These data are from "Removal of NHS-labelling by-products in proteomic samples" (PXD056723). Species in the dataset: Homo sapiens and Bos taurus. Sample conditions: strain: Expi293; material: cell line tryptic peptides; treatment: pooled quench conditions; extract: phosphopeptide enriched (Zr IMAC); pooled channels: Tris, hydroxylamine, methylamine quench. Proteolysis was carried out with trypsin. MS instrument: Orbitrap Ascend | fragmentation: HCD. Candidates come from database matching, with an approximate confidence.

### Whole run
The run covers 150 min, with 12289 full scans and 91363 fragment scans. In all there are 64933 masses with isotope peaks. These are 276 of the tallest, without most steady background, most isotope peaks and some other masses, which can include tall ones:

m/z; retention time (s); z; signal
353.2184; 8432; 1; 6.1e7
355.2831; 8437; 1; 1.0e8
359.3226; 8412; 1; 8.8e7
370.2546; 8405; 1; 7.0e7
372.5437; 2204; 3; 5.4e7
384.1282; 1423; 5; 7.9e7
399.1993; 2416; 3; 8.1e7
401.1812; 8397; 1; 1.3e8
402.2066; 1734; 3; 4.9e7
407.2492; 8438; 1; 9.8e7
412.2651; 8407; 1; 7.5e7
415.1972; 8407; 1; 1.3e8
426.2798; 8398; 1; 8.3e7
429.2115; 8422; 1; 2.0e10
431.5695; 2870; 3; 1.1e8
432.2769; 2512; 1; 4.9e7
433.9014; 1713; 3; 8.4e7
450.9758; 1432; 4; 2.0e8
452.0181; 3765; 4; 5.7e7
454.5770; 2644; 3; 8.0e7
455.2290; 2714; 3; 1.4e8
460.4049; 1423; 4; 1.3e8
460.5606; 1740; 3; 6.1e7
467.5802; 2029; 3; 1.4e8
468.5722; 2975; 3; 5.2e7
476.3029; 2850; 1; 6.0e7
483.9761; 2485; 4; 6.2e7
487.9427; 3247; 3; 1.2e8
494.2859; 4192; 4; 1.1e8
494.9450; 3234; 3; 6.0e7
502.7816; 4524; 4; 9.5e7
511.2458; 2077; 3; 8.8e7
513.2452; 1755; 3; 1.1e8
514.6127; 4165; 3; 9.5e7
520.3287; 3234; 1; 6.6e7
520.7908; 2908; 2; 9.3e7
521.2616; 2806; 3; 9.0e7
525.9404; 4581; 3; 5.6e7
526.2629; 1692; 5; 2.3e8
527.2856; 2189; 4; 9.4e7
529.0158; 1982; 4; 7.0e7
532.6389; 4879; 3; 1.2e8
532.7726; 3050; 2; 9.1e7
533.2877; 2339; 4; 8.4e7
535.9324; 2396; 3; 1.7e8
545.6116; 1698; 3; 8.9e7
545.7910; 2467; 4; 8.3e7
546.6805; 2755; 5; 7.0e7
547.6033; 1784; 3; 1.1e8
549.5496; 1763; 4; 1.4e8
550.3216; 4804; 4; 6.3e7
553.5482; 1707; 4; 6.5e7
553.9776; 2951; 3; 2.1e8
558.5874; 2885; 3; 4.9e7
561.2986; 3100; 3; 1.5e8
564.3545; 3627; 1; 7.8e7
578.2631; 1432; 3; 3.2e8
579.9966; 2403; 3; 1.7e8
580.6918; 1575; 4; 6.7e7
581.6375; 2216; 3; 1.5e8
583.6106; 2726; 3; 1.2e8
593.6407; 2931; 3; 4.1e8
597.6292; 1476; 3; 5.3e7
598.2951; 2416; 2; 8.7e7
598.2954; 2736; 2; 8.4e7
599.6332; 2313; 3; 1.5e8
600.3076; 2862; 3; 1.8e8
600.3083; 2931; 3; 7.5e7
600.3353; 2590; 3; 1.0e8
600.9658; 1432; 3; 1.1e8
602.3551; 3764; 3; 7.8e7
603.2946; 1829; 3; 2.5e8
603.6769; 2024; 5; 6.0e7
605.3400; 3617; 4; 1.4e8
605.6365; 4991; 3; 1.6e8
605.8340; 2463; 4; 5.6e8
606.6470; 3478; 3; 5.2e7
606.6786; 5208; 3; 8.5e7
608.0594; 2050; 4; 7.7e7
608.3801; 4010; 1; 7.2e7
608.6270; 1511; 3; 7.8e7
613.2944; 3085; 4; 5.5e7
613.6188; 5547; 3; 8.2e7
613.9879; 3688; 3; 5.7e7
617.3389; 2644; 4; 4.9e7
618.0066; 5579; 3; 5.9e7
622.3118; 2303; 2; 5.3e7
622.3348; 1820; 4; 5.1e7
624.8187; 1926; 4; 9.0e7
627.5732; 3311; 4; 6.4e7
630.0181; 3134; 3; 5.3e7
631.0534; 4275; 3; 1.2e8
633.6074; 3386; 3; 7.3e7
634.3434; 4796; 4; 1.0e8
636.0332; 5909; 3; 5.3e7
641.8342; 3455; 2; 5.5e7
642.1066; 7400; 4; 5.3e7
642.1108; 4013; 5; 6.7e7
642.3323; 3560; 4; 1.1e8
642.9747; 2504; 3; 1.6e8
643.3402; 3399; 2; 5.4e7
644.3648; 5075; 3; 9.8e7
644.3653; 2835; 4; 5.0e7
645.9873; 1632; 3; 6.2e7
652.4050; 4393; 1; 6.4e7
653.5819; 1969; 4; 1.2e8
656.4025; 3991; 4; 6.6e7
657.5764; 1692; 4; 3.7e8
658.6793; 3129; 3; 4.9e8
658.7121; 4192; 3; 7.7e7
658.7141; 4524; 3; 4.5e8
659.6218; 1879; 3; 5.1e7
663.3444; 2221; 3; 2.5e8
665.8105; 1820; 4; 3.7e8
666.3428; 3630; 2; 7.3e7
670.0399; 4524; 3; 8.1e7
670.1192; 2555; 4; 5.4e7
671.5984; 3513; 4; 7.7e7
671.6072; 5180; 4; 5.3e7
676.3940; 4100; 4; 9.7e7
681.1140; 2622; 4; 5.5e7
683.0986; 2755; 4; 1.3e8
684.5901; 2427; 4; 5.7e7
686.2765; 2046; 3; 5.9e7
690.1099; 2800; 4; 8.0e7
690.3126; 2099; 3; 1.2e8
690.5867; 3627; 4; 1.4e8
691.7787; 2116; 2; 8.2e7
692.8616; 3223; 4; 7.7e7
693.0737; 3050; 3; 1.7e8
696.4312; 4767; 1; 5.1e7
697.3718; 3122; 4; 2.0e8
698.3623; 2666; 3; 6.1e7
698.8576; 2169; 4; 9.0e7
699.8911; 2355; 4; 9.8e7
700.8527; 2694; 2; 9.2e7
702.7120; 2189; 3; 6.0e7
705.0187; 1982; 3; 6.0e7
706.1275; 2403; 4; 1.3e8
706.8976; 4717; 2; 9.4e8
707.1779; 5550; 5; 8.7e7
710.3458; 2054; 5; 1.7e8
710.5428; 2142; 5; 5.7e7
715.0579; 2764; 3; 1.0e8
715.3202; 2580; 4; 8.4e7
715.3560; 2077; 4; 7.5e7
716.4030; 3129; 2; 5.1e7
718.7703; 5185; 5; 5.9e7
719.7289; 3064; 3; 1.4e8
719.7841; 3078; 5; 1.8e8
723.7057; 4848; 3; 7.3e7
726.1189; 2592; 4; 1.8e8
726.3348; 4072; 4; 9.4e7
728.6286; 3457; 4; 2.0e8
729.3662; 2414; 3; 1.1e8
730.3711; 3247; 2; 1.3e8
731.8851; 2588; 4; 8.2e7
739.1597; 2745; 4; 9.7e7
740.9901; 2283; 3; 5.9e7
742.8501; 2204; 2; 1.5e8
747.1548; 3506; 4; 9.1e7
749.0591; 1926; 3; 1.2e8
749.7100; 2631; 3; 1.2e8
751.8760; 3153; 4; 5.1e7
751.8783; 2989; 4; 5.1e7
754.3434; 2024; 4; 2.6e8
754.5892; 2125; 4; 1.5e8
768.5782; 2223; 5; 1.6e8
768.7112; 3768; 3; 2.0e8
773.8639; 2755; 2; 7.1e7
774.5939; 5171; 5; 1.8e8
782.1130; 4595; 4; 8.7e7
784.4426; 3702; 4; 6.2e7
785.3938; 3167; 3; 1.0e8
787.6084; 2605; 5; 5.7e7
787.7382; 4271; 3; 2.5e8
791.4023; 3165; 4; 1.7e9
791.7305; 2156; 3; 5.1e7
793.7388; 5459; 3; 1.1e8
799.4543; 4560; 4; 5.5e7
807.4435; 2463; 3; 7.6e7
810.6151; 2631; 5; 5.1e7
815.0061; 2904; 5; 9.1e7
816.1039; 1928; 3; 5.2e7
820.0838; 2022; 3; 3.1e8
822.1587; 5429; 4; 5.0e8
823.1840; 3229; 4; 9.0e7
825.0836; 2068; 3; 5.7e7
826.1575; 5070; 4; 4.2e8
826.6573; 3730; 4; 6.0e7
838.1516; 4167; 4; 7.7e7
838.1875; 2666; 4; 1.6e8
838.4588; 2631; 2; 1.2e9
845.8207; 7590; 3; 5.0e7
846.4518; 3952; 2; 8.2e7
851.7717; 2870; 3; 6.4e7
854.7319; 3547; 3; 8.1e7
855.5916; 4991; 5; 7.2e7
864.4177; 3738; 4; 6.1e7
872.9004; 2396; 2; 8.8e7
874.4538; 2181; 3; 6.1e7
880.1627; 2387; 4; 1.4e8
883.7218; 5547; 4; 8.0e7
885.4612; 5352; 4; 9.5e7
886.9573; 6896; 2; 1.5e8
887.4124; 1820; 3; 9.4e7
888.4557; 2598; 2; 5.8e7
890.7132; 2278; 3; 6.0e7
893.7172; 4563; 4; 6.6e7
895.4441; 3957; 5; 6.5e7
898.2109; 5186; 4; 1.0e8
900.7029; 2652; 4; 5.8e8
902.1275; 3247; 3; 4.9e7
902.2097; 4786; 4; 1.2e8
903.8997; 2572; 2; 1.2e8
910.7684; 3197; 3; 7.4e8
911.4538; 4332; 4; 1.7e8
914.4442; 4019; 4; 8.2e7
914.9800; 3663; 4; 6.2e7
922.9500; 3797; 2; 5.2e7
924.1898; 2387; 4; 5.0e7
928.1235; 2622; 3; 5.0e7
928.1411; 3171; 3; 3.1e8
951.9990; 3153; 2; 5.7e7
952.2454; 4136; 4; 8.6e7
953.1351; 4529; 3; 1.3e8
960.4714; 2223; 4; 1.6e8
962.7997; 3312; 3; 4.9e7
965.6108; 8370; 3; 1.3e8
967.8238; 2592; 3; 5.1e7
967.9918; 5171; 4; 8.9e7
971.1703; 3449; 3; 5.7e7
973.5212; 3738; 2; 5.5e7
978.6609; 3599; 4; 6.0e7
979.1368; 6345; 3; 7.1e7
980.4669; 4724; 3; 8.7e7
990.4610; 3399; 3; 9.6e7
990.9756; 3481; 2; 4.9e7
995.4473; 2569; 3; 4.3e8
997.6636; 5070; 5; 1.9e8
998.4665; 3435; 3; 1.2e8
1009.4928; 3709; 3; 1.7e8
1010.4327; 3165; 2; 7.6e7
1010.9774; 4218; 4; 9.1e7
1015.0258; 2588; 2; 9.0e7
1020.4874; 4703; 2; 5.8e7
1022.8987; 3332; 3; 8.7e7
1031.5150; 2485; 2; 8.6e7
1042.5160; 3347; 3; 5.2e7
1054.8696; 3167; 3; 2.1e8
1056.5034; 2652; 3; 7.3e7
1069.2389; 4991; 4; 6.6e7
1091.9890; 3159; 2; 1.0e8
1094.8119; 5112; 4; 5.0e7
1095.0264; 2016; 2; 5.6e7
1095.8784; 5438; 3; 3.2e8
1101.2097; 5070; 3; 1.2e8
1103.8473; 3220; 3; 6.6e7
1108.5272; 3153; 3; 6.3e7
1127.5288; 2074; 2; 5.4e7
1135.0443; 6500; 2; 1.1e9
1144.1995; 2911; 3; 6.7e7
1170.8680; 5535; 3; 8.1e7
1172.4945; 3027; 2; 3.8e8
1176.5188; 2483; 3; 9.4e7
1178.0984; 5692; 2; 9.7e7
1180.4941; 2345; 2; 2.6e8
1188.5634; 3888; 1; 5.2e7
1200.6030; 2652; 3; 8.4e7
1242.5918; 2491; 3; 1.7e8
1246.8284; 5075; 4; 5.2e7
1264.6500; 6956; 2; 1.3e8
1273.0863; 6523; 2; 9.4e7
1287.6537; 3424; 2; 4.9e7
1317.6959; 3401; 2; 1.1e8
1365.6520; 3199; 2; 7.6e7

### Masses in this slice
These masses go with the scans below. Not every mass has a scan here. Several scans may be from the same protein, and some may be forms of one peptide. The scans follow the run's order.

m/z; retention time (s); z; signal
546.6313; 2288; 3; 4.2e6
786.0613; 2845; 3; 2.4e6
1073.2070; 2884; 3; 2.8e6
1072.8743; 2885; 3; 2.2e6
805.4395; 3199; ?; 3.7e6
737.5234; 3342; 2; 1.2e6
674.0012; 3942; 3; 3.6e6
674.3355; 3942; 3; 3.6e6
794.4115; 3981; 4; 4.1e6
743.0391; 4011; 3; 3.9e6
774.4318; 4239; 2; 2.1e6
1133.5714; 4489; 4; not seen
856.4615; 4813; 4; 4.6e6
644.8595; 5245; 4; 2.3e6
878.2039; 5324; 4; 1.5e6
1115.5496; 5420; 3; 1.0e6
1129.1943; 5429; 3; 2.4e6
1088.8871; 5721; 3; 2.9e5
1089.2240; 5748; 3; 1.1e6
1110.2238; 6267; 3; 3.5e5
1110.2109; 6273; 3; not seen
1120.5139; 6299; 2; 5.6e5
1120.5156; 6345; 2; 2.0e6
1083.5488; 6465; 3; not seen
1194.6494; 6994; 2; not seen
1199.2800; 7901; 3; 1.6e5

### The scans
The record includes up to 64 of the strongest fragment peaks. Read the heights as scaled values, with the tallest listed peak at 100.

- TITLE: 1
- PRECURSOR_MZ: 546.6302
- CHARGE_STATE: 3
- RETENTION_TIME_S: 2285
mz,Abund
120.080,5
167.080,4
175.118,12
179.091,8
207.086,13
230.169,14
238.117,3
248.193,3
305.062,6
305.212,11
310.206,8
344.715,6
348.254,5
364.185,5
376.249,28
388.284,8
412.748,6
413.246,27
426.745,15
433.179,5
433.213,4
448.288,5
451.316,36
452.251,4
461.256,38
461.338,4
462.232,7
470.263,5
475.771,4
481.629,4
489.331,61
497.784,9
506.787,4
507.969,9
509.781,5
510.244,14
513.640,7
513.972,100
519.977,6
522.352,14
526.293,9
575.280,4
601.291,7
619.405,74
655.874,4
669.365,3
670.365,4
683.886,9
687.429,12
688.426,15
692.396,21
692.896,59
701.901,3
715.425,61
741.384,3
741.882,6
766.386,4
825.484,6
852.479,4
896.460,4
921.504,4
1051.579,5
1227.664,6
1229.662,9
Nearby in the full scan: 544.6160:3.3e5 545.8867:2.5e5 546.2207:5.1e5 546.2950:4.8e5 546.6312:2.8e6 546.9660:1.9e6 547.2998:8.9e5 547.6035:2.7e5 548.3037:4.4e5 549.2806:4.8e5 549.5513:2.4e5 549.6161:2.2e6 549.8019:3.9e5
Best match: (tmtpro)-ALPEHS(ph)PAK(tmtpro) (99%)
Peak labels: int(HS(ph)) (305.062), cleaved tag (305.212), y3 2+ (310.206), y4-H3PO4 2+ (344.715), a1 (348.254), b1 (376.249), y5-H3PO4 2+ (413.246), b5 2+ (426.745), y1 (451.316), b6-H3PO4 2+ (461.256), a2 (461.338), y5 2+ (462.232), b2 (489.331), b7-H3PO4 2+ (509.781), b6 2+ (510.244), precursor-H3PO4 3+ (513.972), y2 (522.352), y7-H3PO4 2+ (526.293), y7 2+ (575.280), y3 (619.405), a4 (687.429), y4-H3PO4 (688.426), b4 (715.425), y5-H3PO4 (825.484), b5 (852.479), b6-H3PO4 (921.504), y7-H3PO4 (1051.579)

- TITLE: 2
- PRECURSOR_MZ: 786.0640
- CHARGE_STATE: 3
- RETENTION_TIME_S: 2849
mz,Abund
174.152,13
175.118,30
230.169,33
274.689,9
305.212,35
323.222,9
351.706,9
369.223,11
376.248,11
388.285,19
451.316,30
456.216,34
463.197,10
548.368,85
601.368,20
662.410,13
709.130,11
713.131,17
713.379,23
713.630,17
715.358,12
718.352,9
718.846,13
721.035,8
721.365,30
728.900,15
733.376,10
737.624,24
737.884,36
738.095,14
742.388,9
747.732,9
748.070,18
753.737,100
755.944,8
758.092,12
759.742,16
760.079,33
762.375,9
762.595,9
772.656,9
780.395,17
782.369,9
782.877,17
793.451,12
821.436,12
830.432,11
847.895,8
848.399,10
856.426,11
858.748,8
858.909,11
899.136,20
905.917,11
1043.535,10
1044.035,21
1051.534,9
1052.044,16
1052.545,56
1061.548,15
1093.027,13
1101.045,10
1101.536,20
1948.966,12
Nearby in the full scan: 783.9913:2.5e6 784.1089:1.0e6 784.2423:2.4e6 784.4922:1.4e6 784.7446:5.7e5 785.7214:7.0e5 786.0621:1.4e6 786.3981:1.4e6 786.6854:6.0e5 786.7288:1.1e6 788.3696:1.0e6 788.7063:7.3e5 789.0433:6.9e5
Best match: (tmtpro)-ARS(ph)PDLGPQEQMNPK(tmtpro) (99%)
Peak labels: y2 2+ (274.689), cleaved tag (305.212), b1 (376.248), y1 (451.316), b5 2+ (456.216), y2 (548.368), b3-H3PO4 (601.368), y3 (662.410), b10 2+ (718.352), b11-H3PO4 2+ (733.376), precursor-NH3 3+ (780.395), b11 2+ (782.369), b11 2+ isotope (782.877), y4 (793.451), b12 2+ (847.895), b12 2+ isotope (848.399)

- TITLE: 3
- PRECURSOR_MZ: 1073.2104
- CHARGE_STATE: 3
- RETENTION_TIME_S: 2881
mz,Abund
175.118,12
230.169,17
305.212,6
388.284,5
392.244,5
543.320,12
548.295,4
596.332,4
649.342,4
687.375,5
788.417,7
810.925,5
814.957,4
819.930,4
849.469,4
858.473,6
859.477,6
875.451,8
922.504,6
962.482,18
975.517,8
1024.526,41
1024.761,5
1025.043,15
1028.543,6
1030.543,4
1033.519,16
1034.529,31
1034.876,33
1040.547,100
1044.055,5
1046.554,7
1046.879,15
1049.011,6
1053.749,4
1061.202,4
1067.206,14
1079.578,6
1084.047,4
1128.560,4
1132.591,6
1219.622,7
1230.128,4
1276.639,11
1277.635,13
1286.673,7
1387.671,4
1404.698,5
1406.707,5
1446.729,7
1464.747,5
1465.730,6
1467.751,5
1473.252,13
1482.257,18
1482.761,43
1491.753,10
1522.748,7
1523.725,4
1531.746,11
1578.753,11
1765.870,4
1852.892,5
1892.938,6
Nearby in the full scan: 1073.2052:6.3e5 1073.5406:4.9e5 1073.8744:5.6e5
Best match: (tmtpro)-SSS(ph)LK(tmtpro)SSSSVSSQGSVASSTGSPASIR isolated at M+1 (45%) / (tmtpro)-SS(ph)SLK(tmtpro)SSSSVSSQGSVASSTGSPASIR isolated at M+1 (40%)
Peak labels (best match): y1 (175.118), cleaved tag (305.212), b1 (392.244), y5 (543.320), b3-H3PO4 (548.295), b5 2+ (596.332), y7 (687.375), y8 (788.417), b10-H2O 2+ (810.925), b10 2+ (819.930), y9 (875.451), y10 (962.482), y11 (1033.519), y11 isotope (1034.529), precursor-NH3 3+ (1067.206), y12 (1132.591), y13 (1219.622), y14 (1276.639), y14 isotope (1277.635), y15-NH3 (1387.671), y15 (1404.698), b9-NH3 (1522.748), y17 (1578.753)

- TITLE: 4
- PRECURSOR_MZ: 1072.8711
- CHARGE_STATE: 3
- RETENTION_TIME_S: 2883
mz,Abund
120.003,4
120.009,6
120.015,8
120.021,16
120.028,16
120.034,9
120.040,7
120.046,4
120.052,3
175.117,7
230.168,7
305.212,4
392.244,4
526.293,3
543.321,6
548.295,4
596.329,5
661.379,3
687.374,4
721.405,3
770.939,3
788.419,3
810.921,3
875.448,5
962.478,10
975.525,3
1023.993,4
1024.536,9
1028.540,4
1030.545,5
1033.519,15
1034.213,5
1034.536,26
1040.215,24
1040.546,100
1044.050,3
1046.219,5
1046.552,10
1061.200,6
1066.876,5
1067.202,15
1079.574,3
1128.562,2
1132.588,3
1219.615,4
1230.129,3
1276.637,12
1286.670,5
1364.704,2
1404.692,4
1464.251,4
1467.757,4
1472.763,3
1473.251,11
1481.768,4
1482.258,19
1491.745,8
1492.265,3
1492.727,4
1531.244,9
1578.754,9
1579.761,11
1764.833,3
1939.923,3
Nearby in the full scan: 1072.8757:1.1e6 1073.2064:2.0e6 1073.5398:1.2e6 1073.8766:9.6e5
Best match: (tmtpro)-SSS(ph)LK(tmtpro)SSSSVSSQGSVASSTGSPASIR (50%) / (tmtpro)-SS(ph)SLK(tmtpro)SSSSVSSQGSVASSTGSPASIR (40%) / (tmtpro)-S(ph)SSLK(tmtpro)SSSSVSSQGSVASSTGSPASIR (5%)
Peak labels (best match): y1 (175.117), cleaved tag (305.212), b1 (392.244), y5-NH3 (526.293), y5 (543.321), b3-H3PO4 (548.295), b5 2+ (596.329), b4-H3PO4 (661.379), y7 (687.374), b9-H3PO4 2+ (721.405), b10-H3PO4 2+ (770.939), y8 (788.419), b10-H2O 2+ (810.921), y9 (875.448), y10 (962.478), y11 (1033.519), precursor-H3PO4 3+ (1040.215), precursor-H2O 3+ (1066.876), precursor-NH3 3+ (1067.202), y12 (1132.588), y13 (1219.615), y14 (1276.637), y15 (1404.692), b26-H3PO4 2+ (1472.763), y16 (1491.745), y17 (1578.754), y17 isotope (1579.761)

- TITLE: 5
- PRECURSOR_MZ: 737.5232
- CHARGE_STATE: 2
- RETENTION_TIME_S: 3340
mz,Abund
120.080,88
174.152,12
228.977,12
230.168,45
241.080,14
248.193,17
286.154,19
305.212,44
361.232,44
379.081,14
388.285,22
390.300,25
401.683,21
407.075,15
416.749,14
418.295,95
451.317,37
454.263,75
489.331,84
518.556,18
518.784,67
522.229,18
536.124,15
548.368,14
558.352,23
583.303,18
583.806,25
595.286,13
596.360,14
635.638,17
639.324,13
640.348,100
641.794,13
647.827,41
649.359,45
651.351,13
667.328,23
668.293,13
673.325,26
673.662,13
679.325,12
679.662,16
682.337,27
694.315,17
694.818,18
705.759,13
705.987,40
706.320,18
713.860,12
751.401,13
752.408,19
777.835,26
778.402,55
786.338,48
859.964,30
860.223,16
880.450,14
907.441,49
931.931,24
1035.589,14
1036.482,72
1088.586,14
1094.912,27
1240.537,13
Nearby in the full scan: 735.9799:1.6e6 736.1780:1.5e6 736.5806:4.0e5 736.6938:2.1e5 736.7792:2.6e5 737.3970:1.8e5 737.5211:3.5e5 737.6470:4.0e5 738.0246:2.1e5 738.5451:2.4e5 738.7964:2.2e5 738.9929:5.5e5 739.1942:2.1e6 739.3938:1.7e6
Best match: not identified

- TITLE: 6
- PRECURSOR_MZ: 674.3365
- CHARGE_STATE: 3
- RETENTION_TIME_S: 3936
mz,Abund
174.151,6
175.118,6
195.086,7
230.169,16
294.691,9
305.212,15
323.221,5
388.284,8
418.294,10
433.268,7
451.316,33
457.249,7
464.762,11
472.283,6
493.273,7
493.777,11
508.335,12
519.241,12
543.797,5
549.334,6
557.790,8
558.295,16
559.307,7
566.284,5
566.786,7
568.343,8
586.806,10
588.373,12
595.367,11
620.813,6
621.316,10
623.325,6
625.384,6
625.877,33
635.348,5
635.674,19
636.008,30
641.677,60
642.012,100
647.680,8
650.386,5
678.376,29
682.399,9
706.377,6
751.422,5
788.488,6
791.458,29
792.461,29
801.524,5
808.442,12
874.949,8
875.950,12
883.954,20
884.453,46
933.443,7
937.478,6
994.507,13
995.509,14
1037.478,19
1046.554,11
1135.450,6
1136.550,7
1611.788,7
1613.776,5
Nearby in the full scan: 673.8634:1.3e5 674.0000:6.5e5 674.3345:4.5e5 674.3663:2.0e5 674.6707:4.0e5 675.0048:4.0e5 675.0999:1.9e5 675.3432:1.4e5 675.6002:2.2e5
Best match: (tmtpro)-LMELHGEGS(ph)SSGK(tmtpro) isolated at M+1 (98%)
Peak labels: cleaved tag (305.212), b1 (418.294), y1 (451.316), b5 2+ (464.762), b6 2+ (493.273), b6 2+ isotope (493.777), y2 (508.335), b2 (549.334), b7 2+ (557.790), b7 2+ isotope (558.295), y9-H3PO4 2+ (566.284), y9-H3PO4 2+ isotope (566.786), y3 (595.367), b9-H3PO4 2+ (620.813), b9-H3PO4 2+ isotope (621.316), a3 (650.386), b3 (678.376), y4 (682.399), y5-H3PO4 (751.422), b4 (791.458), b4 isotope (792.461), y6-H3PO4 (808.442), y7-H3PO4 (937.478), y8-H3PO4 (994.507), y8-H3PO4 isotope (995.509)

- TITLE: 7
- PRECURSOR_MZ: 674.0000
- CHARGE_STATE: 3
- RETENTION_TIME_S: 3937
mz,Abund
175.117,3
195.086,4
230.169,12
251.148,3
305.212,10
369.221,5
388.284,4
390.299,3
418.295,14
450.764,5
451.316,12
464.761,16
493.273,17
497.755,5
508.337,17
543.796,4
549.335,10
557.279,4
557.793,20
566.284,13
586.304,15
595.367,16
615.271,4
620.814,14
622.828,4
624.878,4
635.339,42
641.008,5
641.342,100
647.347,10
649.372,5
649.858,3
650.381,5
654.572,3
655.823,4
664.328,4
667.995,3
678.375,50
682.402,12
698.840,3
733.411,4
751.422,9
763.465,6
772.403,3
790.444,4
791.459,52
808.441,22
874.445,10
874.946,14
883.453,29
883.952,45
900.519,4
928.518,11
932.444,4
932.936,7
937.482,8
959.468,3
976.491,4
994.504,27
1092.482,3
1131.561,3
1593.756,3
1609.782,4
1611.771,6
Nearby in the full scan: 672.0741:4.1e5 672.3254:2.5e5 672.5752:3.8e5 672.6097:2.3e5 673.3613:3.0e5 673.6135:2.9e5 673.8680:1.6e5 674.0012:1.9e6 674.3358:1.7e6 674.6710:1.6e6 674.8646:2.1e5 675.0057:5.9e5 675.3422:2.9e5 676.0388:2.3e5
Best match: (tmtpro)-LMELHGEGS(ph)SSGK(tmtpro) (98%)
Peak labels: int(HG) (195.086), int(LH) (251.148), cleaved tag (305.212), a1 (390.299), b1 (418.295), y1 (451.316), b5 2+ (464.761), b6 2+ (493.273), y8-H3PO4 2+ (497.755), y2 (508.337), b2 (549.335), b7 2+ (557.793), y9-H3PO4 2+ (566.284), b8 2+ (586.304), y3 (595.367), y9 2+ (615.271), b9-H3PO4 2+ (620.814), y10-H3PO4 2+ (622.828), precursor-H3PO4 3+ (641.342), a3 (650.381), b10-H3PO4 2+ (664.328), precursor-H2O 3+ (667.995), b3 (678.375), y4 (682.402), y5-H3PO4 (751.422), a4 (763.465), b4 (791.459), y6-H3PO4 (808.441), a5 (900.519), b5 (928.518), y7-H3PO4 (937.482), y8-H3PO4 (994.504), y8 (1092.482), y9-H3PO4 (1131.561)

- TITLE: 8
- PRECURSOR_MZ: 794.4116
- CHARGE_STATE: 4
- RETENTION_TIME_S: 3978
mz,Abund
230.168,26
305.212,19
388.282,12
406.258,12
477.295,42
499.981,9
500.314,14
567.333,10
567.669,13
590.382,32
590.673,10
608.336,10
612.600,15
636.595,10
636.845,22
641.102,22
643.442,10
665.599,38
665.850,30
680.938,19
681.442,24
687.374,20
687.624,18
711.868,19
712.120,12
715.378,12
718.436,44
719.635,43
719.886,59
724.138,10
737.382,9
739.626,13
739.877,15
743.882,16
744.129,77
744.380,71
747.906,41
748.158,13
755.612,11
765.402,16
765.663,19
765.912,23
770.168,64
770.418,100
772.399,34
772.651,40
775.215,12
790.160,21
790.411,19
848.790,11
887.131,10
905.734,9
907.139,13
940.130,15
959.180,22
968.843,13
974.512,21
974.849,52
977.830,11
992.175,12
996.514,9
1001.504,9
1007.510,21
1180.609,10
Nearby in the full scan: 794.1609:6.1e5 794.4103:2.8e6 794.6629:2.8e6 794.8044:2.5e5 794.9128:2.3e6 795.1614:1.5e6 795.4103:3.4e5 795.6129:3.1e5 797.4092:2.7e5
Best match: (tmtpro)-TALQPLK(tmtpro)HS(ph)DSK(tmtpro)EDDGQEIA (50%) / (tmtpro)-TALQPLK(tmtpro)HSDS(ph)K(tmtpro)EDDGQEIA (40%)
Peak labels (best match): cleaved tag (305.212), b1 (406.258), b2 (477.295), b8 3+ (499.981), b8 3+ isotope (500.314), b3 (590.382), b7 2+ (680.938), b7 2+ isotope (681.442), b4 (718.436), precursor-NH3 4+ (790.160), precursor-NH3 4+ isotope (790.411)

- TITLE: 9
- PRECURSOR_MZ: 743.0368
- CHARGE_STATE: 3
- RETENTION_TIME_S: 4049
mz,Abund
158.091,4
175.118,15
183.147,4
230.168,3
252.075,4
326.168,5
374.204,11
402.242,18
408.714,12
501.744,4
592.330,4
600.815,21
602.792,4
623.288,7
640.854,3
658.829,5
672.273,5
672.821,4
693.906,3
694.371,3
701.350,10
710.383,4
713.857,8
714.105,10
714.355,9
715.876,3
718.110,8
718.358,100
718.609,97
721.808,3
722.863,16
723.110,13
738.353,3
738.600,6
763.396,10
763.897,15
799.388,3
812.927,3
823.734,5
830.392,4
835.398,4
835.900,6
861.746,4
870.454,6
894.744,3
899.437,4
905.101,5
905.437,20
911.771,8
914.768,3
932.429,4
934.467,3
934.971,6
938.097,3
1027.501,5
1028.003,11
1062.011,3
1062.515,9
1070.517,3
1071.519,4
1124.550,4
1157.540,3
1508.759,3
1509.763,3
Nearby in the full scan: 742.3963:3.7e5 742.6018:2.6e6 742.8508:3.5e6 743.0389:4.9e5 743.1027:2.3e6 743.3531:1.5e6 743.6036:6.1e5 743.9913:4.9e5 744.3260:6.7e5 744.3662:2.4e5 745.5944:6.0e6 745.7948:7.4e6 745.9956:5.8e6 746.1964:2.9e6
Best match: no peptide assigned

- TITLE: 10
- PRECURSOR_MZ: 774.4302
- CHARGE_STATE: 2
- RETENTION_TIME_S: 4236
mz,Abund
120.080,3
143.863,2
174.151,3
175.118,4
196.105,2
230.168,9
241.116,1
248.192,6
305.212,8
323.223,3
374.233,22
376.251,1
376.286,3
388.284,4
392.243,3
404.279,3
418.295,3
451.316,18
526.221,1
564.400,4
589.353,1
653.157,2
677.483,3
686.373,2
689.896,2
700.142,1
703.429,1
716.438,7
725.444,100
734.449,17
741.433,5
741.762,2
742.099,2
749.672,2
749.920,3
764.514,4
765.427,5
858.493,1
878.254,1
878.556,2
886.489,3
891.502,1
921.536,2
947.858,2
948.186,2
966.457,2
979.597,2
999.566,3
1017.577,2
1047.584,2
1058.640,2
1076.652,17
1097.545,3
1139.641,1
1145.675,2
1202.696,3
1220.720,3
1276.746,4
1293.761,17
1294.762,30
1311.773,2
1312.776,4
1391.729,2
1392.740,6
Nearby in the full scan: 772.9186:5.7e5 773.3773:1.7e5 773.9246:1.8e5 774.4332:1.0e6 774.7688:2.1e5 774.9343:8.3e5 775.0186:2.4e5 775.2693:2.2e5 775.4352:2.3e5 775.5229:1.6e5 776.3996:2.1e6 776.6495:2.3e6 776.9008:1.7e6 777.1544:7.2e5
Best match: (tmtpro)-S(ph)PTNSLLK(tmtpro) (99%)
Peak labels: cleaved tag (305.212), y1 (451.316), y2 (564.400), y3 (677.483), b4-H3PO4 (686.373), precursor-H3PO4 2+ (725.444), y4 (764.514), precursor-H2O 2+ (765.427), y5 (878.556), b6-H3PO4 (886.489), b6-H2O (966.457), y6 (979.597), b7-H3PO4 (999.566), y7-H2O (1058.640), y7 (1076.652), b7 (1097.545)

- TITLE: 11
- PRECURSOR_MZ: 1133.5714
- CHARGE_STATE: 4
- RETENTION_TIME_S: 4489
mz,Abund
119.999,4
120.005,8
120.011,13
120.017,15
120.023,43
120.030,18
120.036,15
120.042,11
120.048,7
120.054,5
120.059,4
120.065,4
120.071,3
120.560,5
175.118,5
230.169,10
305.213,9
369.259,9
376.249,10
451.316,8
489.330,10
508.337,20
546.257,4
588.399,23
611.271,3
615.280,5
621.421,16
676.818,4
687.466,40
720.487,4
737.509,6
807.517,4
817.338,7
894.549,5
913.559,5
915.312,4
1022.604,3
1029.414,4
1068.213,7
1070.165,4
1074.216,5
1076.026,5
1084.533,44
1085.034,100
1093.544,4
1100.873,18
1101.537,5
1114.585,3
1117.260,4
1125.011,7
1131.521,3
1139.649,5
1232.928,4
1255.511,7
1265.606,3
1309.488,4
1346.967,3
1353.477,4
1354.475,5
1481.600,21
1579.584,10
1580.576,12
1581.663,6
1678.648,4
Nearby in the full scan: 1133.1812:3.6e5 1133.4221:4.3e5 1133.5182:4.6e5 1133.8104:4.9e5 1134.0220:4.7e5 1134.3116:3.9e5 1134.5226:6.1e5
Best match: (tmtpro)-M(ox)SHSSSGSASLSQVS(ph)PGK(tmtpro)ETDQTETVSVQSSVLGK(tmtpro) (20%) / (tmtpro)-M(ox)SHSSSGSASLSQVSPGK(tmtpro)ETDQTETVS(ph)VQSSVLGK(tmtpro) (10%)
Peak labels (best match): cleaved tag (305.213), y1 (451.316), y2 (508.337), b10-H2O 2+ (611.271), y3 (621.421), b11 2+ (676.818), y4 (720.487), y5 (807.517), y6 (894.549), y7 (1022.604)

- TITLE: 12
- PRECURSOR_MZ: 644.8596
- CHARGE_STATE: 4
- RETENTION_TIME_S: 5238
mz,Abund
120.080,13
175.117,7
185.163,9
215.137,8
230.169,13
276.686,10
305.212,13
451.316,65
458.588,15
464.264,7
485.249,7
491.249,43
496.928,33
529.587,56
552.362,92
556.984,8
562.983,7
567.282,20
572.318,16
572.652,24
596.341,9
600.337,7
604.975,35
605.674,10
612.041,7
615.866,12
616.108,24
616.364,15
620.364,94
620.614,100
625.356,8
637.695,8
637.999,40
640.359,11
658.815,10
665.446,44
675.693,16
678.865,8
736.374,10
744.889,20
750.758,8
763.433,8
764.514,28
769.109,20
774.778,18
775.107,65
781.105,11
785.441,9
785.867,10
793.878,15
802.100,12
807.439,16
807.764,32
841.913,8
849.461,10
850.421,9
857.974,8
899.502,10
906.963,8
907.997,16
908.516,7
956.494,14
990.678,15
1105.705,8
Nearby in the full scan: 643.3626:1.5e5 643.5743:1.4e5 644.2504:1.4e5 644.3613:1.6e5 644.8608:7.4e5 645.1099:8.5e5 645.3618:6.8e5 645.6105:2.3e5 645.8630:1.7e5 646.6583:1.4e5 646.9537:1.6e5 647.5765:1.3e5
Best match: (tmtpro)-S(ph)FK(tmtpro)C(cam)C(cam)SGAIIVLTK(tmtpro) (60%) / (tmtpro)-SFK(tmtpro)C(cam)C(cam)S(ph)GAIIVLTK(tmtpro) (40%)
Peak labels (best match): immonium F (120.080), y2 2+ (276.686), cleaved tag (305.212), y1 (451.316), y2 (552.362), precursor-H3PO4 4+ (620.364), precursor-H3PO4 4+ isotope (620.614), precursor-H2O 4+ (640.359), y3 (665.446), b8-H3PO4 2+ (744.889), y11 2+ (763.433), y4 (764.514), b8 2+ (793.878), b9-NH3 2+ (841.913), b9 2+ (850.421), b10-H3PO4 2+ (857.974), b10 2+ (906.963), b11 2+ (956.494), y6 (990.678)

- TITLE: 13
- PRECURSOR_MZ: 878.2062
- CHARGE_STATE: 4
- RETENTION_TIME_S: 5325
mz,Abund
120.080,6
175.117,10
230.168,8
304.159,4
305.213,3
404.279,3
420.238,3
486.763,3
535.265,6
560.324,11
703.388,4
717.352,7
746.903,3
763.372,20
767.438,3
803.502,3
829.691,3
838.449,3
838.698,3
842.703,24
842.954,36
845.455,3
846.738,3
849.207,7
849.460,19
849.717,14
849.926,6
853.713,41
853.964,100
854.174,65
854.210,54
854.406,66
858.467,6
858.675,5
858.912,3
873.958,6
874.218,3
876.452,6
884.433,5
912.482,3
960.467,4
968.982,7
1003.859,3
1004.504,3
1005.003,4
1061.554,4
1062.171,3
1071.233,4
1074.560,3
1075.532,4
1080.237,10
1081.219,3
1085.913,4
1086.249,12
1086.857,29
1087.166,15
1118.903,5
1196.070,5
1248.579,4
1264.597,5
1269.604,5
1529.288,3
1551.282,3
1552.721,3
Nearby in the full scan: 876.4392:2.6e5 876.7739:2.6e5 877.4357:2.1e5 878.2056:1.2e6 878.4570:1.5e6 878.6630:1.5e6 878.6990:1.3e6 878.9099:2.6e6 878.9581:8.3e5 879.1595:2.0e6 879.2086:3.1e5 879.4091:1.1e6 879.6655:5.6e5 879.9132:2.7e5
Best match: (tmtpro)-VLFRPSDTANSSNQDALSSNTS(ph)LK(tmtpro)LR (30%) / (tmtpro)-VLFRPSDTANSSNQDALSS(ph)NTSLK(tmtpro)LR (25%) / (tmtpro)-VLFRPSDTANSSNQDALS(ph)SNTSLK(tmtpro)LR (20%) / (tmtpro)-VLFRPSDTANSSNQDALSSNT(ph)SLK(tmtpro)LR (10%)
Peak labels (best match): immonium F (120.080), y1 (175.117), cleaved tag (305.213), b1 (404.279), b7 2+ (560.324), b10 2+ (703.388), b11 2+ (746.903), b4-NH3 (803.502), precursor-H3PO4 4+ (853.713), precursor-H3PO4 4+ isotope (853.964), precursor-H3PO4 4+ 2nd isotope (854.210), precursor-NH3 4+ (873.958), b15-NH3 2+ (960.467), b15 2+ (968.982), b16 2+ (1004.504), b16 2+ isotope (1005.003)

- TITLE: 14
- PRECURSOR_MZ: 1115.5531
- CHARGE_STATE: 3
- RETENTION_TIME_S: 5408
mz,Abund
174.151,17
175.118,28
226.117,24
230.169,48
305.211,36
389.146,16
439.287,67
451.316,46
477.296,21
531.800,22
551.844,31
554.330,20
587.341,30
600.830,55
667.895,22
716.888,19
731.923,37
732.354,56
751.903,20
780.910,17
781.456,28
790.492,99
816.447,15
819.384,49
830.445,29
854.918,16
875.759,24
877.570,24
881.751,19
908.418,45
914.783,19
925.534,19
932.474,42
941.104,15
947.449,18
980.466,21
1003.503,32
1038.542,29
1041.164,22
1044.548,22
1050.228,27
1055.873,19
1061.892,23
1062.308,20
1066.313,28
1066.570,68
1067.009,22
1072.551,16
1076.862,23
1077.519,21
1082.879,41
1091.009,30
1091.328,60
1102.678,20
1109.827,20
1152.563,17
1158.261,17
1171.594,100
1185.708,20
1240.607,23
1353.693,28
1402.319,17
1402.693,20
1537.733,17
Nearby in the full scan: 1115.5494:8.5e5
Best match: (tmtpro)-K(tmtpro)SS(ph)VDLNQVSM(ox)LS(ph)PAALSPASSSQR (60%) / (tmtpro)-K(tmtpro)S(ph)SVDLNQVSM(ox)LS(ph)PAALSPASSSQR (40%)
Peak labels (best match): y1 (175.118), cleaved tag (305.211), b5-H3PO4 2+ (554.330), b7-H3PO4 2+ (667.895), b7 2+ (716.888), b8-H3PO4 2+ (731.923), y7 (732.354), b8 2+ (780.910), b9-H3PO4 2+ (781.456), y8 (819.384), b9 2+ (830.445), y9 (932.474), y10 (1003.503), b13-H3PO4 2+ (1038.542), precursor-H3PO4 3+ (1082.879), y12 (1171.594), y13-H3PO4 (1240.607), y14-H3PO4 (1353.693)

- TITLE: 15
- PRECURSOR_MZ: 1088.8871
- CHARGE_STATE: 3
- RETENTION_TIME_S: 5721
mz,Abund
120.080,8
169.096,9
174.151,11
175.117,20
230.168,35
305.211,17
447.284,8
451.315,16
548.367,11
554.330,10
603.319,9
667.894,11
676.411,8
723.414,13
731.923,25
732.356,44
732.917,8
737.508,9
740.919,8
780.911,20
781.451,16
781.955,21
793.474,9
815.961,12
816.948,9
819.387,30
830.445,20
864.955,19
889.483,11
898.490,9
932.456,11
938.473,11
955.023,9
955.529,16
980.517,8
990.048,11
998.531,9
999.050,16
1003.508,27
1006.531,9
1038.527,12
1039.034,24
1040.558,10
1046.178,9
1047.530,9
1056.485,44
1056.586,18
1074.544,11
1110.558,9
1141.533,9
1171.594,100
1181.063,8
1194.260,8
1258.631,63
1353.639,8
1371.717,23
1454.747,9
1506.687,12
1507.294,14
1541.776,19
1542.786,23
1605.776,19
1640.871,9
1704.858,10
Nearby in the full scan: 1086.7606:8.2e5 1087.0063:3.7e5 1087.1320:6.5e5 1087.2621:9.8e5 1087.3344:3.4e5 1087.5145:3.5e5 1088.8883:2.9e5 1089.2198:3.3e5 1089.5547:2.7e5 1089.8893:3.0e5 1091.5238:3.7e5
Best match: (tmtpro)-K(tmtpro)SS(ph)VDLNQVSM(ox)LSPAALSPASSSQR (60%) / (tmtpro)-K(tmtpro)S(ph)SVDLNQVSM(ox)LSPAALSPASSSQR (35%)
Peak labels (best match): int(PA) (169.096), y1 (175.117), cleaved tag (305.211), b3-H3PO4 2+ (447.284), b5-H3PO4 2+ (554.330), b5 2+ (603.319), b7-H3PO4 2+ (667.894), b8-H3PO4 2+ (731.923), y7 (732.356), b1 (737.508), b8 2+ (780.911), b9-H3PO4 2+ (781.451), b9-H3PO4 2+ isotope (781.955), y8 (819.387), b9 2+ (830.445), b10-H2O 2+ (864.955), b11-H3PO4 2+ (898.490), b11-H2O 2+ (938.473), b12-H3PO4 2+ (955.023), b12-H3PO4 2+ isotope (955.529), y10 (1003.508), b13-H2O 2+ (1038.527), b13-H2O 2+ isotope (1039.034), b13 2+ (1047.530), y11 (1074.544), y12 (1171.594), y13 (1258.631), y14 (1371.717), y15-CH4SO (1454.747), y16-CH4SO (1541.776), y16-CH4SO isotope (1542.786), y16 (1605.776)

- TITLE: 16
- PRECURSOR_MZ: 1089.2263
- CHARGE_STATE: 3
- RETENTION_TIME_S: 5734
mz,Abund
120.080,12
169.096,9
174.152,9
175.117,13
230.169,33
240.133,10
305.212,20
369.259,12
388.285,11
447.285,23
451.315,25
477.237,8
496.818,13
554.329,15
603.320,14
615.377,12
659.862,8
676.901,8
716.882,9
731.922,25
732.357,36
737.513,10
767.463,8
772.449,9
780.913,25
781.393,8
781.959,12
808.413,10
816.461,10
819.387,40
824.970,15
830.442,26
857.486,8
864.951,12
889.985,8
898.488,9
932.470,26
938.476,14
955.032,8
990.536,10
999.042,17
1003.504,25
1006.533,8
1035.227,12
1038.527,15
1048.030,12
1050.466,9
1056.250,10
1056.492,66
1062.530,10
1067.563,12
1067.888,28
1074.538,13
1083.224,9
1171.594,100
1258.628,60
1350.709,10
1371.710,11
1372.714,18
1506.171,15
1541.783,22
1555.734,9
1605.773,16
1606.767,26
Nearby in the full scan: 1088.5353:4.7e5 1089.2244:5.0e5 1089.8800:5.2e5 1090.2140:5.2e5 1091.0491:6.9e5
Best match: (tmtpro)-K(tmtpro)SS(ph)VDLNQVSM(ox)LSPAALSPASSSQR isolated at M+1 (65%) / (tmtpro)-K(tmtpro)S(ph)SVDLNQVSM(ox)LSPAALSPASSSQR isolated at M+1 (30%)
Peak labels (best match): int(PA) (169.096), y1 (175.117), int(PAA) (240.133), cleaved tag (305.212), b1 2+ (369.259), b3-H3PO4 2+ (447.285), y4 (477.237), b4-H3PO4 2+ (496.818), b5-H3PO4 2+ (554.329), b5 2+ (603.320), b6 2+ (659.862), b7 2+ (716.882), b8-H3PO4 2+ (731.922), y7 (732.357), b1 (737.513), b8 2+ (780.913), y8 (819.387), b10-H3PO4 2+ (824.970), b9 2+ (830.442), b10-H2O 2+ (864.951), b11-H3PO4 2+ (898.488), y9 (932.470), b11-H2O 2+ (938.476), b12-H3PO4 2+ (955.032), y10 (1003.504), b13-H2O 2+ (1038.527), y11 (1074.538), y12 (1171.594), y13 (1258.628), y14 (1371.710), y14 isotope (1372.714), y16-CH4SO (1541.783), y16 (1605.773), y16 isotope (1606.767)

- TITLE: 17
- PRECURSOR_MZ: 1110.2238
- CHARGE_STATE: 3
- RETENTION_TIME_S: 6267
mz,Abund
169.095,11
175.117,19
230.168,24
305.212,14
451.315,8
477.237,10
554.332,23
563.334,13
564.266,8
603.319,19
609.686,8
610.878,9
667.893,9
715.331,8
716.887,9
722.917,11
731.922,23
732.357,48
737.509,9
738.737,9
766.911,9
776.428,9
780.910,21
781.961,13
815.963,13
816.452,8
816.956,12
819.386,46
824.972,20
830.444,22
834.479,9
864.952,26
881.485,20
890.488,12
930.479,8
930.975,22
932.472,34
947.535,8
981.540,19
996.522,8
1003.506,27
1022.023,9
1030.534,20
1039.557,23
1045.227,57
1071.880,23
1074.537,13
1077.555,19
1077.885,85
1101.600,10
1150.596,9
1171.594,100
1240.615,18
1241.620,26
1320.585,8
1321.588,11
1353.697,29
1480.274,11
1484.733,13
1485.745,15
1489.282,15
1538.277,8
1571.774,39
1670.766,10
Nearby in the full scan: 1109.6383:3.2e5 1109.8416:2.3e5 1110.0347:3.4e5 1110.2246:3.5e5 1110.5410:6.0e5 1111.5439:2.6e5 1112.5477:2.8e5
Best match: (tmtpro)-K(tmtpro)SS(ph)VDLNQVSMLS(ph)PAALSPASSSQR (50%) / (tmtpro)-K(tmtpro)S(ph)SVDLNQVSMLS(ph)PAALSPASSSQR (40%)
Peak labels (best match): int(PA) (169.095), y1 (175.117), cleaved tag (305.212), y4 (477.237), b5-H3PO4 2+ (554.332), y5 (564.266), b5 2+ (603.319), b6-H3PO4 2+ (610.878), b7-H3PO4 2+ (667.893), y7-NH3 (715.331), b7 2+ (716.887), b8-H3PO4 2+ (731.922), y7 (732.357), b1 (737.509), b8 2+ (780.910), y8 (819.386), b10-H3PO4 2+ (824.972), b9 2+ (830.444), b10-H2O 2+ (864.952), b11-H3PO4 2+ (890.488), b11-H2O 2+ (930.479), y9 (932.472), y10 (1003.506), b13-H3PO4 2+ (1030.534), y11 (1074.537), precursor-H3PO4 3+ (1077.555), y12 (1171.594), y13-H3PO4 (1240.615), y13-H3PO4 isotope (1241.620), y13-H2O (1320.585), y13-H2O isotope (1321.588), y14-H3PO4 (1353.697), y15-H3PO4 (1484.733), y15-H3PO4 isotope (1485.745), y16-H3PO4 (1571.774)

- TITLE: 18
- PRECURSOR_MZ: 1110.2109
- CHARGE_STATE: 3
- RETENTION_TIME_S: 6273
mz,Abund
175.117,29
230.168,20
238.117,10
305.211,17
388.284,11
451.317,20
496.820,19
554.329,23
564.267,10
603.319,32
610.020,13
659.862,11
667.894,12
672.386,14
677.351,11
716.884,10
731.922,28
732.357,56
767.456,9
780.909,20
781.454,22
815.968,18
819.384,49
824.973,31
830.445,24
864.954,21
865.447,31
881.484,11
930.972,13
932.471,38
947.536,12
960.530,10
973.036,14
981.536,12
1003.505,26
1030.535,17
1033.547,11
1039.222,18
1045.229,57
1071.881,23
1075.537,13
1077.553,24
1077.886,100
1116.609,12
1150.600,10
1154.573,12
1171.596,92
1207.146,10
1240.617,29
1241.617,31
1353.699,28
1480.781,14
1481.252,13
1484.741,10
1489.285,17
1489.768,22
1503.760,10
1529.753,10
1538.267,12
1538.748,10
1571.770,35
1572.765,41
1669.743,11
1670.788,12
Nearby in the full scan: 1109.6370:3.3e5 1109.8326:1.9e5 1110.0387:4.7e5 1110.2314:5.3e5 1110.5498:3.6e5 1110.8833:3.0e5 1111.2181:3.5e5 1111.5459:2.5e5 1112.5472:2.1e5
Best match: (tmtpro)-K(tmtpro)S(ph)SVDLNQVSMLS(ph)PAALSPASSSQR (50%) / (tmtpro)-K(tmtpro)SS(ph)VDLNQVSMLS(ph)PAALSPASSSQR (50%)
Peak labels (best match): y1 (175.117), cleaved tag (305.211), b4-H3PO4 2+ (496.820), b5-H3PO4 2+ (554.329), y5 (564.267), b5 2+ (603.319), b6 2+ (659.862), b7-H3PO4 2+ (667.894), y14-H3PO4 2+ (677.351), b7 2+ (716.884), b8-H3PO4 2+ (731.922), y7 (732.357), b8 2+ (780.909), b9-H3PO4 2+ (781.454), y8 (819.384), b10-H3PO4 2+ (824.973), b9 2+ (830.445), b10-H2O 2+ (864.954), b10-NH3 2+ (865.447), b11-NH3 2+ (930.972), y9 (932.471), y10 (1003.505), b13-H3PO4 2+ (1030.535), precursor-H3PO4 3+ (1077.553), y12-NH3 (1154.573), y12 (1171.596), y13-H3PO4 (1240.617), y13-H3PO4 isotope (1241.617), y14-H3PO4 (1353.699), y15-H3PO4 (1484.741), y16-H3PO4 (1571.770), y16-H3PO4 isotope (1572.765), y16 (1669.743)

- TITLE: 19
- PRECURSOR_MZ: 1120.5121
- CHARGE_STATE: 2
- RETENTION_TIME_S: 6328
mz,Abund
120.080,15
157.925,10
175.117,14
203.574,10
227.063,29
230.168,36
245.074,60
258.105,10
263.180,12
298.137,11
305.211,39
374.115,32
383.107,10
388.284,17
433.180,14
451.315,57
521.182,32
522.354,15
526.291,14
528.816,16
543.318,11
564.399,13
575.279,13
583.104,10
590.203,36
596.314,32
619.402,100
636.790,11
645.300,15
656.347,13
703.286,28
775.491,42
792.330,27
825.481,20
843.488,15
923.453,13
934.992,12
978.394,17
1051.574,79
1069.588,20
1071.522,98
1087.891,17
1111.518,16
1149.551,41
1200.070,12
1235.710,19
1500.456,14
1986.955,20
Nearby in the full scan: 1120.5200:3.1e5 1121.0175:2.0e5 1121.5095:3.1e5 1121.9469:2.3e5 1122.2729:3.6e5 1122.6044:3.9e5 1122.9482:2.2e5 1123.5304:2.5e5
Relative to scan 1, the neutral mass is about 602.14 Da heavier. Shared peaks include that scan's y1, y2 and y3. Moved by the same mass: scan 1's b1 to 978.394 (b9 here).
Best match: (ac)-SDEFSLADALPEHS(ph)PAK(tmtpro) (99%)
Peak labels: immonium F (120.080), b2-H2O (227.063), b2 (245.074), int(ADA) (258.105), cleaved tag (305.211), b3 (374.115), y1 (451.315), b4 (521.182), y2 (522.354), b5-H2O (590.203), y3 (619.402), b6-H2O (703.286), b7 (792.330), y5-H3PO4 (825.481), y5 (923.453), b9 (978.394), y7-H3PO4 (1051.574), precursor-H3PO4 2+ (1071.522), precursor-H2O 2+ (1111.518), y7 (1149.551)

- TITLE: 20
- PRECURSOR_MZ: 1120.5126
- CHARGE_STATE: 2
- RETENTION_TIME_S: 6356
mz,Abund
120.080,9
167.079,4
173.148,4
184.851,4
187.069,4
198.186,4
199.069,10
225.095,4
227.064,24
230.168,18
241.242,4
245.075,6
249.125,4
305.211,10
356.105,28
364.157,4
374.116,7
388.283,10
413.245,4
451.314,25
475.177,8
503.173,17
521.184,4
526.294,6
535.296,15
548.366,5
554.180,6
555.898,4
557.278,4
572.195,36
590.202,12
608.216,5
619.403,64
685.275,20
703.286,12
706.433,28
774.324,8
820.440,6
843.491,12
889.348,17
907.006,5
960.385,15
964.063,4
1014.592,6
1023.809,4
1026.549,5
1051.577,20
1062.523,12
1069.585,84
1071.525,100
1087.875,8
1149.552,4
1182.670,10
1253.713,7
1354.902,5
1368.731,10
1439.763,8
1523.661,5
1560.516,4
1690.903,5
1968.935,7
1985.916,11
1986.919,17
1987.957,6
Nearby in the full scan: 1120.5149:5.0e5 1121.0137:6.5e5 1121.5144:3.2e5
The same precursor as scan 19 and at about the same time. A modification may sit on another residue here, which would move the fragments between the two sites. The peaks in common include scan 19's b2, b3, b4, y1 and y3.
Best match: (ac)-SDEFS(ph)LADALPEHSPAK(tmtpro) (80%) / (ac)-S(ph)DEFSLADALPEHSPAK(tmtpro) (20%)
Peak labels (best match): immonium F (120.080), int(AD) (187.069), int(HS) (225.095), b2-H2O (227.064), b2 (245.075), cleaved tag (305.211), b3-H2O (356.105), int(PEH) (364.157), b3 (374.116), y1 (451.314), b4-H2O (503.173), b4 (521.184), b5-H3PO4 (590.202), y3 (619.403), b6-H3PO4 (703.286), y4 (706.433), b7-H3PO4 (774.324), y5 (843.491), b8-H3PO4 (889.348), b9-H3PO4 (960.385), y7-H2O (1051.577), y7 (1069.585), precursor-H3PO4 2+ (1071.525), y8 (1182.670), y9 (1253.713), y10 (1368.731), y11 (1439.763), b14-H3PO4 (1523.661)

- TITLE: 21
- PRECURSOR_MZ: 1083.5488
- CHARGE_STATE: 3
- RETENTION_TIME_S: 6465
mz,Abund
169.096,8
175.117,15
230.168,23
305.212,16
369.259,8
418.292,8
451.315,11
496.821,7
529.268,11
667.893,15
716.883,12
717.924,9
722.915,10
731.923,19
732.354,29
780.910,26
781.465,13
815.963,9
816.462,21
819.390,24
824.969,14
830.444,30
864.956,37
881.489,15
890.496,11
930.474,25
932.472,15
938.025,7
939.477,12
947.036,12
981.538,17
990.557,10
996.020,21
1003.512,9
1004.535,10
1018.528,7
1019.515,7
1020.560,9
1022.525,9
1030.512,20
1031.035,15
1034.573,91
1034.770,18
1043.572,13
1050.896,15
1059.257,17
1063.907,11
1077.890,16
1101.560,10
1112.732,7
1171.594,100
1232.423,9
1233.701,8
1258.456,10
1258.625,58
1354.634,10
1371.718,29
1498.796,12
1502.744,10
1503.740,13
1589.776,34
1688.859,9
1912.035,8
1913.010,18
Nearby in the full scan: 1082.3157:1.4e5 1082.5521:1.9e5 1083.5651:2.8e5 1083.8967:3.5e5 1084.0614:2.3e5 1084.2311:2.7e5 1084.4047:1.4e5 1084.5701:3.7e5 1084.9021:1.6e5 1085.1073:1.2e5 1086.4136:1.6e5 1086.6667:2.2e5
Best match: (tmtpro)-K(tmtpro)SS(ph)VDLNQVSMLSPAALSPASSSQR (55%) / (tmtpro)-K(tmtpro)S(ph)SVDLNQVSMLSPAALSPASSSQR (40%)
Peak labels (best match): int(PA) (169.096), y1 (175.117), cleaved tag (305.212), b1 2+ (369.259), b4-H3PO4 2+ (496.821), y11-NH3 2+ (529.268), b7-H3PO4 2+ (667.893), b7 2+ (716.883), b8-H3PO4 2+ (731.923), y7 (732.354), b8 2+ (780.910), b9-H3PO4 2+ (781.465), y8 (819.390), b10-H3PO4 2+ (824.969), b9 2+ (830.444), b10-H2O 2+ (864.956), b11-H3PO4 2+ (890.496), b11-H2O 2+ (930.474), y9 (932.472), b11 2+ (939.477), b12-H3PO4 2+ (947.036), b13-H3PO4 2+ (990.557), b12 2+ (996.020), y10 (1003.512), y20 2+ (1022.525), b13-NH3 2+ (1031.035), precursor-H3PO4 3+ (1050.896), precursor-NH3 3+ (1077.890), y12 (1171.594), y13 (1258.625), y14 (1371.718), y15 (1502.744), y15 isotope (1503.740), y16 (1589.776), y17 (1688.859)

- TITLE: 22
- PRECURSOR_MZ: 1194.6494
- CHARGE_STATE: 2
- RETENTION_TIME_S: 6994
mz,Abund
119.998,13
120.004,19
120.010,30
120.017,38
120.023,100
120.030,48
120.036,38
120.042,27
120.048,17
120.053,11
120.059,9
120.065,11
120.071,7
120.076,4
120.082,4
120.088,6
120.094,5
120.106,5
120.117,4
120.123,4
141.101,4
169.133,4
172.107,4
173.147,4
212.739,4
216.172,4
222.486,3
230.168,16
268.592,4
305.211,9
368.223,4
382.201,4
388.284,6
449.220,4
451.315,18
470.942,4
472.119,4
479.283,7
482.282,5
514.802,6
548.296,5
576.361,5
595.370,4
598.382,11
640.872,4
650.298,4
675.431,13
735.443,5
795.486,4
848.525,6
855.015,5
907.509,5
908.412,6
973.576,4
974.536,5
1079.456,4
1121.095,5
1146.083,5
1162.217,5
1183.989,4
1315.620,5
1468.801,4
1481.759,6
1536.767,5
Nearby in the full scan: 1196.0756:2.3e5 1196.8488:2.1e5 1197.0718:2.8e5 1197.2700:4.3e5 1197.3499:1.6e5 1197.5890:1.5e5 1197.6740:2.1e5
Best match: (tmtpro)-GADFLVTEVENGGSLGSK(tmtpro) (90%)
Peak labels: immonium F (120.082), cleaved tag (305.211), y1 (451.315), b3 (548.296), y3 (595.370), y5 (795.486), b6 (907.509), y12 (1481.759), b12 (1536.767)

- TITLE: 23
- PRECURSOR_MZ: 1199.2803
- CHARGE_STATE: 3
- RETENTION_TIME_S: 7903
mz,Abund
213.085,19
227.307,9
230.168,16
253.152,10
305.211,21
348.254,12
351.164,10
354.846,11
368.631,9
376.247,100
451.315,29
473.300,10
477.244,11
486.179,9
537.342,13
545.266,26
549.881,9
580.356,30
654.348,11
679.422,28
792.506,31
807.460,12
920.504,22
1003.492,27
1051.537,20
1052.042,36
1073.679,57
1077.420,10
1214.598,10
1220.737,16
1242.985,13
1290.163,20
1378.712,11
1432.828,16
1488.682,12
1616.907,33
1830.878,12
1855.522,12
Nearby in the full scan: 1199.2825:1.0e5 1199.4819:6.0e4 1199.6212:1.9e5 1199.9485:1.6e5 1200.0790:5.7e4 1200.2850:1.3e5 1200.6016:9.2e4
Best match: (tmtpro)-APPPPSS(ph)PPPGGAPDGSEPSPDFPALLVEK(tmtpro) (70%) / (tmtpro)-APPPPS(ph)SPPPGGAPDGSEPSPDFPALLVEK(tmtpro) (20%)
Peak labels (best match): int(PD) (213.085), cleaved tag (305.211), a1 (348.254), b1 (376.247), y1 (451.315), b2 (473.300), int(PPPGGA) (477.244), int(PDGSE) (486.179), y7 2+ (537.342), y2 (580.356), y3 (679.422), y4 (792.506), b7-H3PO4 (920.504), y17 2+ (1051.537), y17 2+ isotope (1052.042), y7 (1073.679), y8 (1220.737), y10 (1432.828), y12 (1616.907)

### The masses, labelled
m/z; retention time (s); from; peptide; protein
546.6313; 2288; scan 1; (tmtpro)-ALPEHS(ph)PAK(tmtpro); MAPK1IP1L
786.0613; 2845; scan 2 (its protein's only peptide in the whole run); (tmtpro)-ARS(ph)PDLGPQEQMNPK(tmtpro); ZSCAN29 (rests on one peptide)
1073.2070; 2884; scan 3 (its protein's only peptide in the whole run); (tmtpro)-SSS(ph)LK(tmtpro)SSSSVSSQGSVASSTGSPASIR isolated at M+1 (site uncertain); FAM83D (rests on one peptide)
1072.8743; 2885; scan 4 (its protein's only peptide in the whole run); (tmtpro)-SSS(ph)LK(tmtpro)SSSSVSSQGSVASSTGSPASIR (site uncertain); FAM83D (rests on one peptide)
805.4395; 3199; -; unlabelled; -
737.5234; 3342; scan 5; unlabelled; -
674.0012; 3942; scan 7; (tmtpro)-LMELHGEGS(ph)SSGK(tmtpro); RPS3A
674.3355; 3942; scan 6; (tmtpro)-LMELHGEGS(ph)SSGK(tmtpro) isolated at M+1; RPS3A
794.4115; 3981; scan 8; (tmtpro)-TALQPLK(tmtpro)HS(ph)DSK(tmtpro)EDDGQEIA (site uncertain); CD276
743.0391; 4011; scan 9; unlabelled; -
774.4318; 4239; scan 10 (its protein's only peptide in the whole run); (tmtpro)-S(ph)PTNSLLK(tmtpro); TOB2 (rests on one peptide)
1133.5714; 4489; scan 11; (tmtpro)-M(ox)SHSSSGSASLSQVS(ph)PGK(tmtpro)ETDQTETVSVQSSVLGK(tmtpro) (only a guess); SUPT20H, if the peptide is right
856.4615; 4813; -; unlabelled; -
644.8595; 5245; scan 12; (tmtpro)-S(ph)FK(tmtpro)C(cam)C(cam)SGAIIVLTK(tmtpro) (site uncertain); PKM
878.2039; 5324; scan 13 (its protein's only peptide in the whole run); (tmtpro)-VLFRPSDTANSSNQDALSSNTS(ph)LK(tmtpro)LR (site uncertain); MMGT1 (rests on one peptide)
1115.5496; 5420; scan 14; (tmtpro)-K(tmtpro)SS(ph)VDLNQVSM(ox)LS(ph)PAALSPASSSQR (site uncertain); SUPT20H
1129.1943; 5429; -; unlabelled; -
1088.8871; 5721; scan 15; (tmtpro)-K(tmtpro)SS(ph)VDLNQVSM(ox)LSPAALSPASSSQR (site uncertain); SUPT20H
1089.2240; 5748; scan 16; (tmtpro)-K(tmtpro)SS(ph)VDLNQVSM(ox)LSPAALSPASSSQR isolated at M+1 (site uncertain); SUPT20H
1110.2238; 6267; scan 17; (tmtpro)-K(tmtpro)SS(ph)VDLNQVSMLS(ph)PAALSPASSSQR (site uncertain); SUPT20H
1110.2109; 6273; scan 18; (tmtpro)-K(tmtpro)S(ph)SVDLNQVSMLS(ph)PAALSPASSSQR (site uncertain); SUPT20H
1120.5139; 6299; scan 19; (ac)-SDEFSLADALPEHS(ph)PAK(tmtpro); MAPK1IP1L
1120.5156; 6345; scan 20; (ac)-SDEFS(ph)LADALPEHSPAK(tmtpro) (site uncertain); MAPK1IP1L
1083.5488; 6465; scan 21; (tmtpro)-K(tmtpro)SS(ph)VDLNQVSMLSPAALSPASSSQR (site uncertain); SUPT20H
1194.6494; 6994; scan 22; (tmtpro)-GADFLVTEVENGGSLGSK(tmtpro); PKM
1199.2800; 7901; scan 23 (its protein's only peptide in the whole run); (tmtpro)-APPPPSS(ph)PPPGGAPDGSEPSPDFPALLVEK(tmtpro) (site uncertain); PIK3R2 (rests on one peptide)

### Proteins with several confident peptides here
- Scans 1, 19 and 20: 2 peptides of MAPK-interacting and spindle-stabilizing protein-like (MAPK1IP1L, Q8NDC0). These scans cover residues 2-18 of its 245 residues.
- Scans 12 and 22: 2 peptides of Pyruvate kinase PKM (PKM, P14618). These scans cover residues 189-206 and 420-433 of its 531 residues.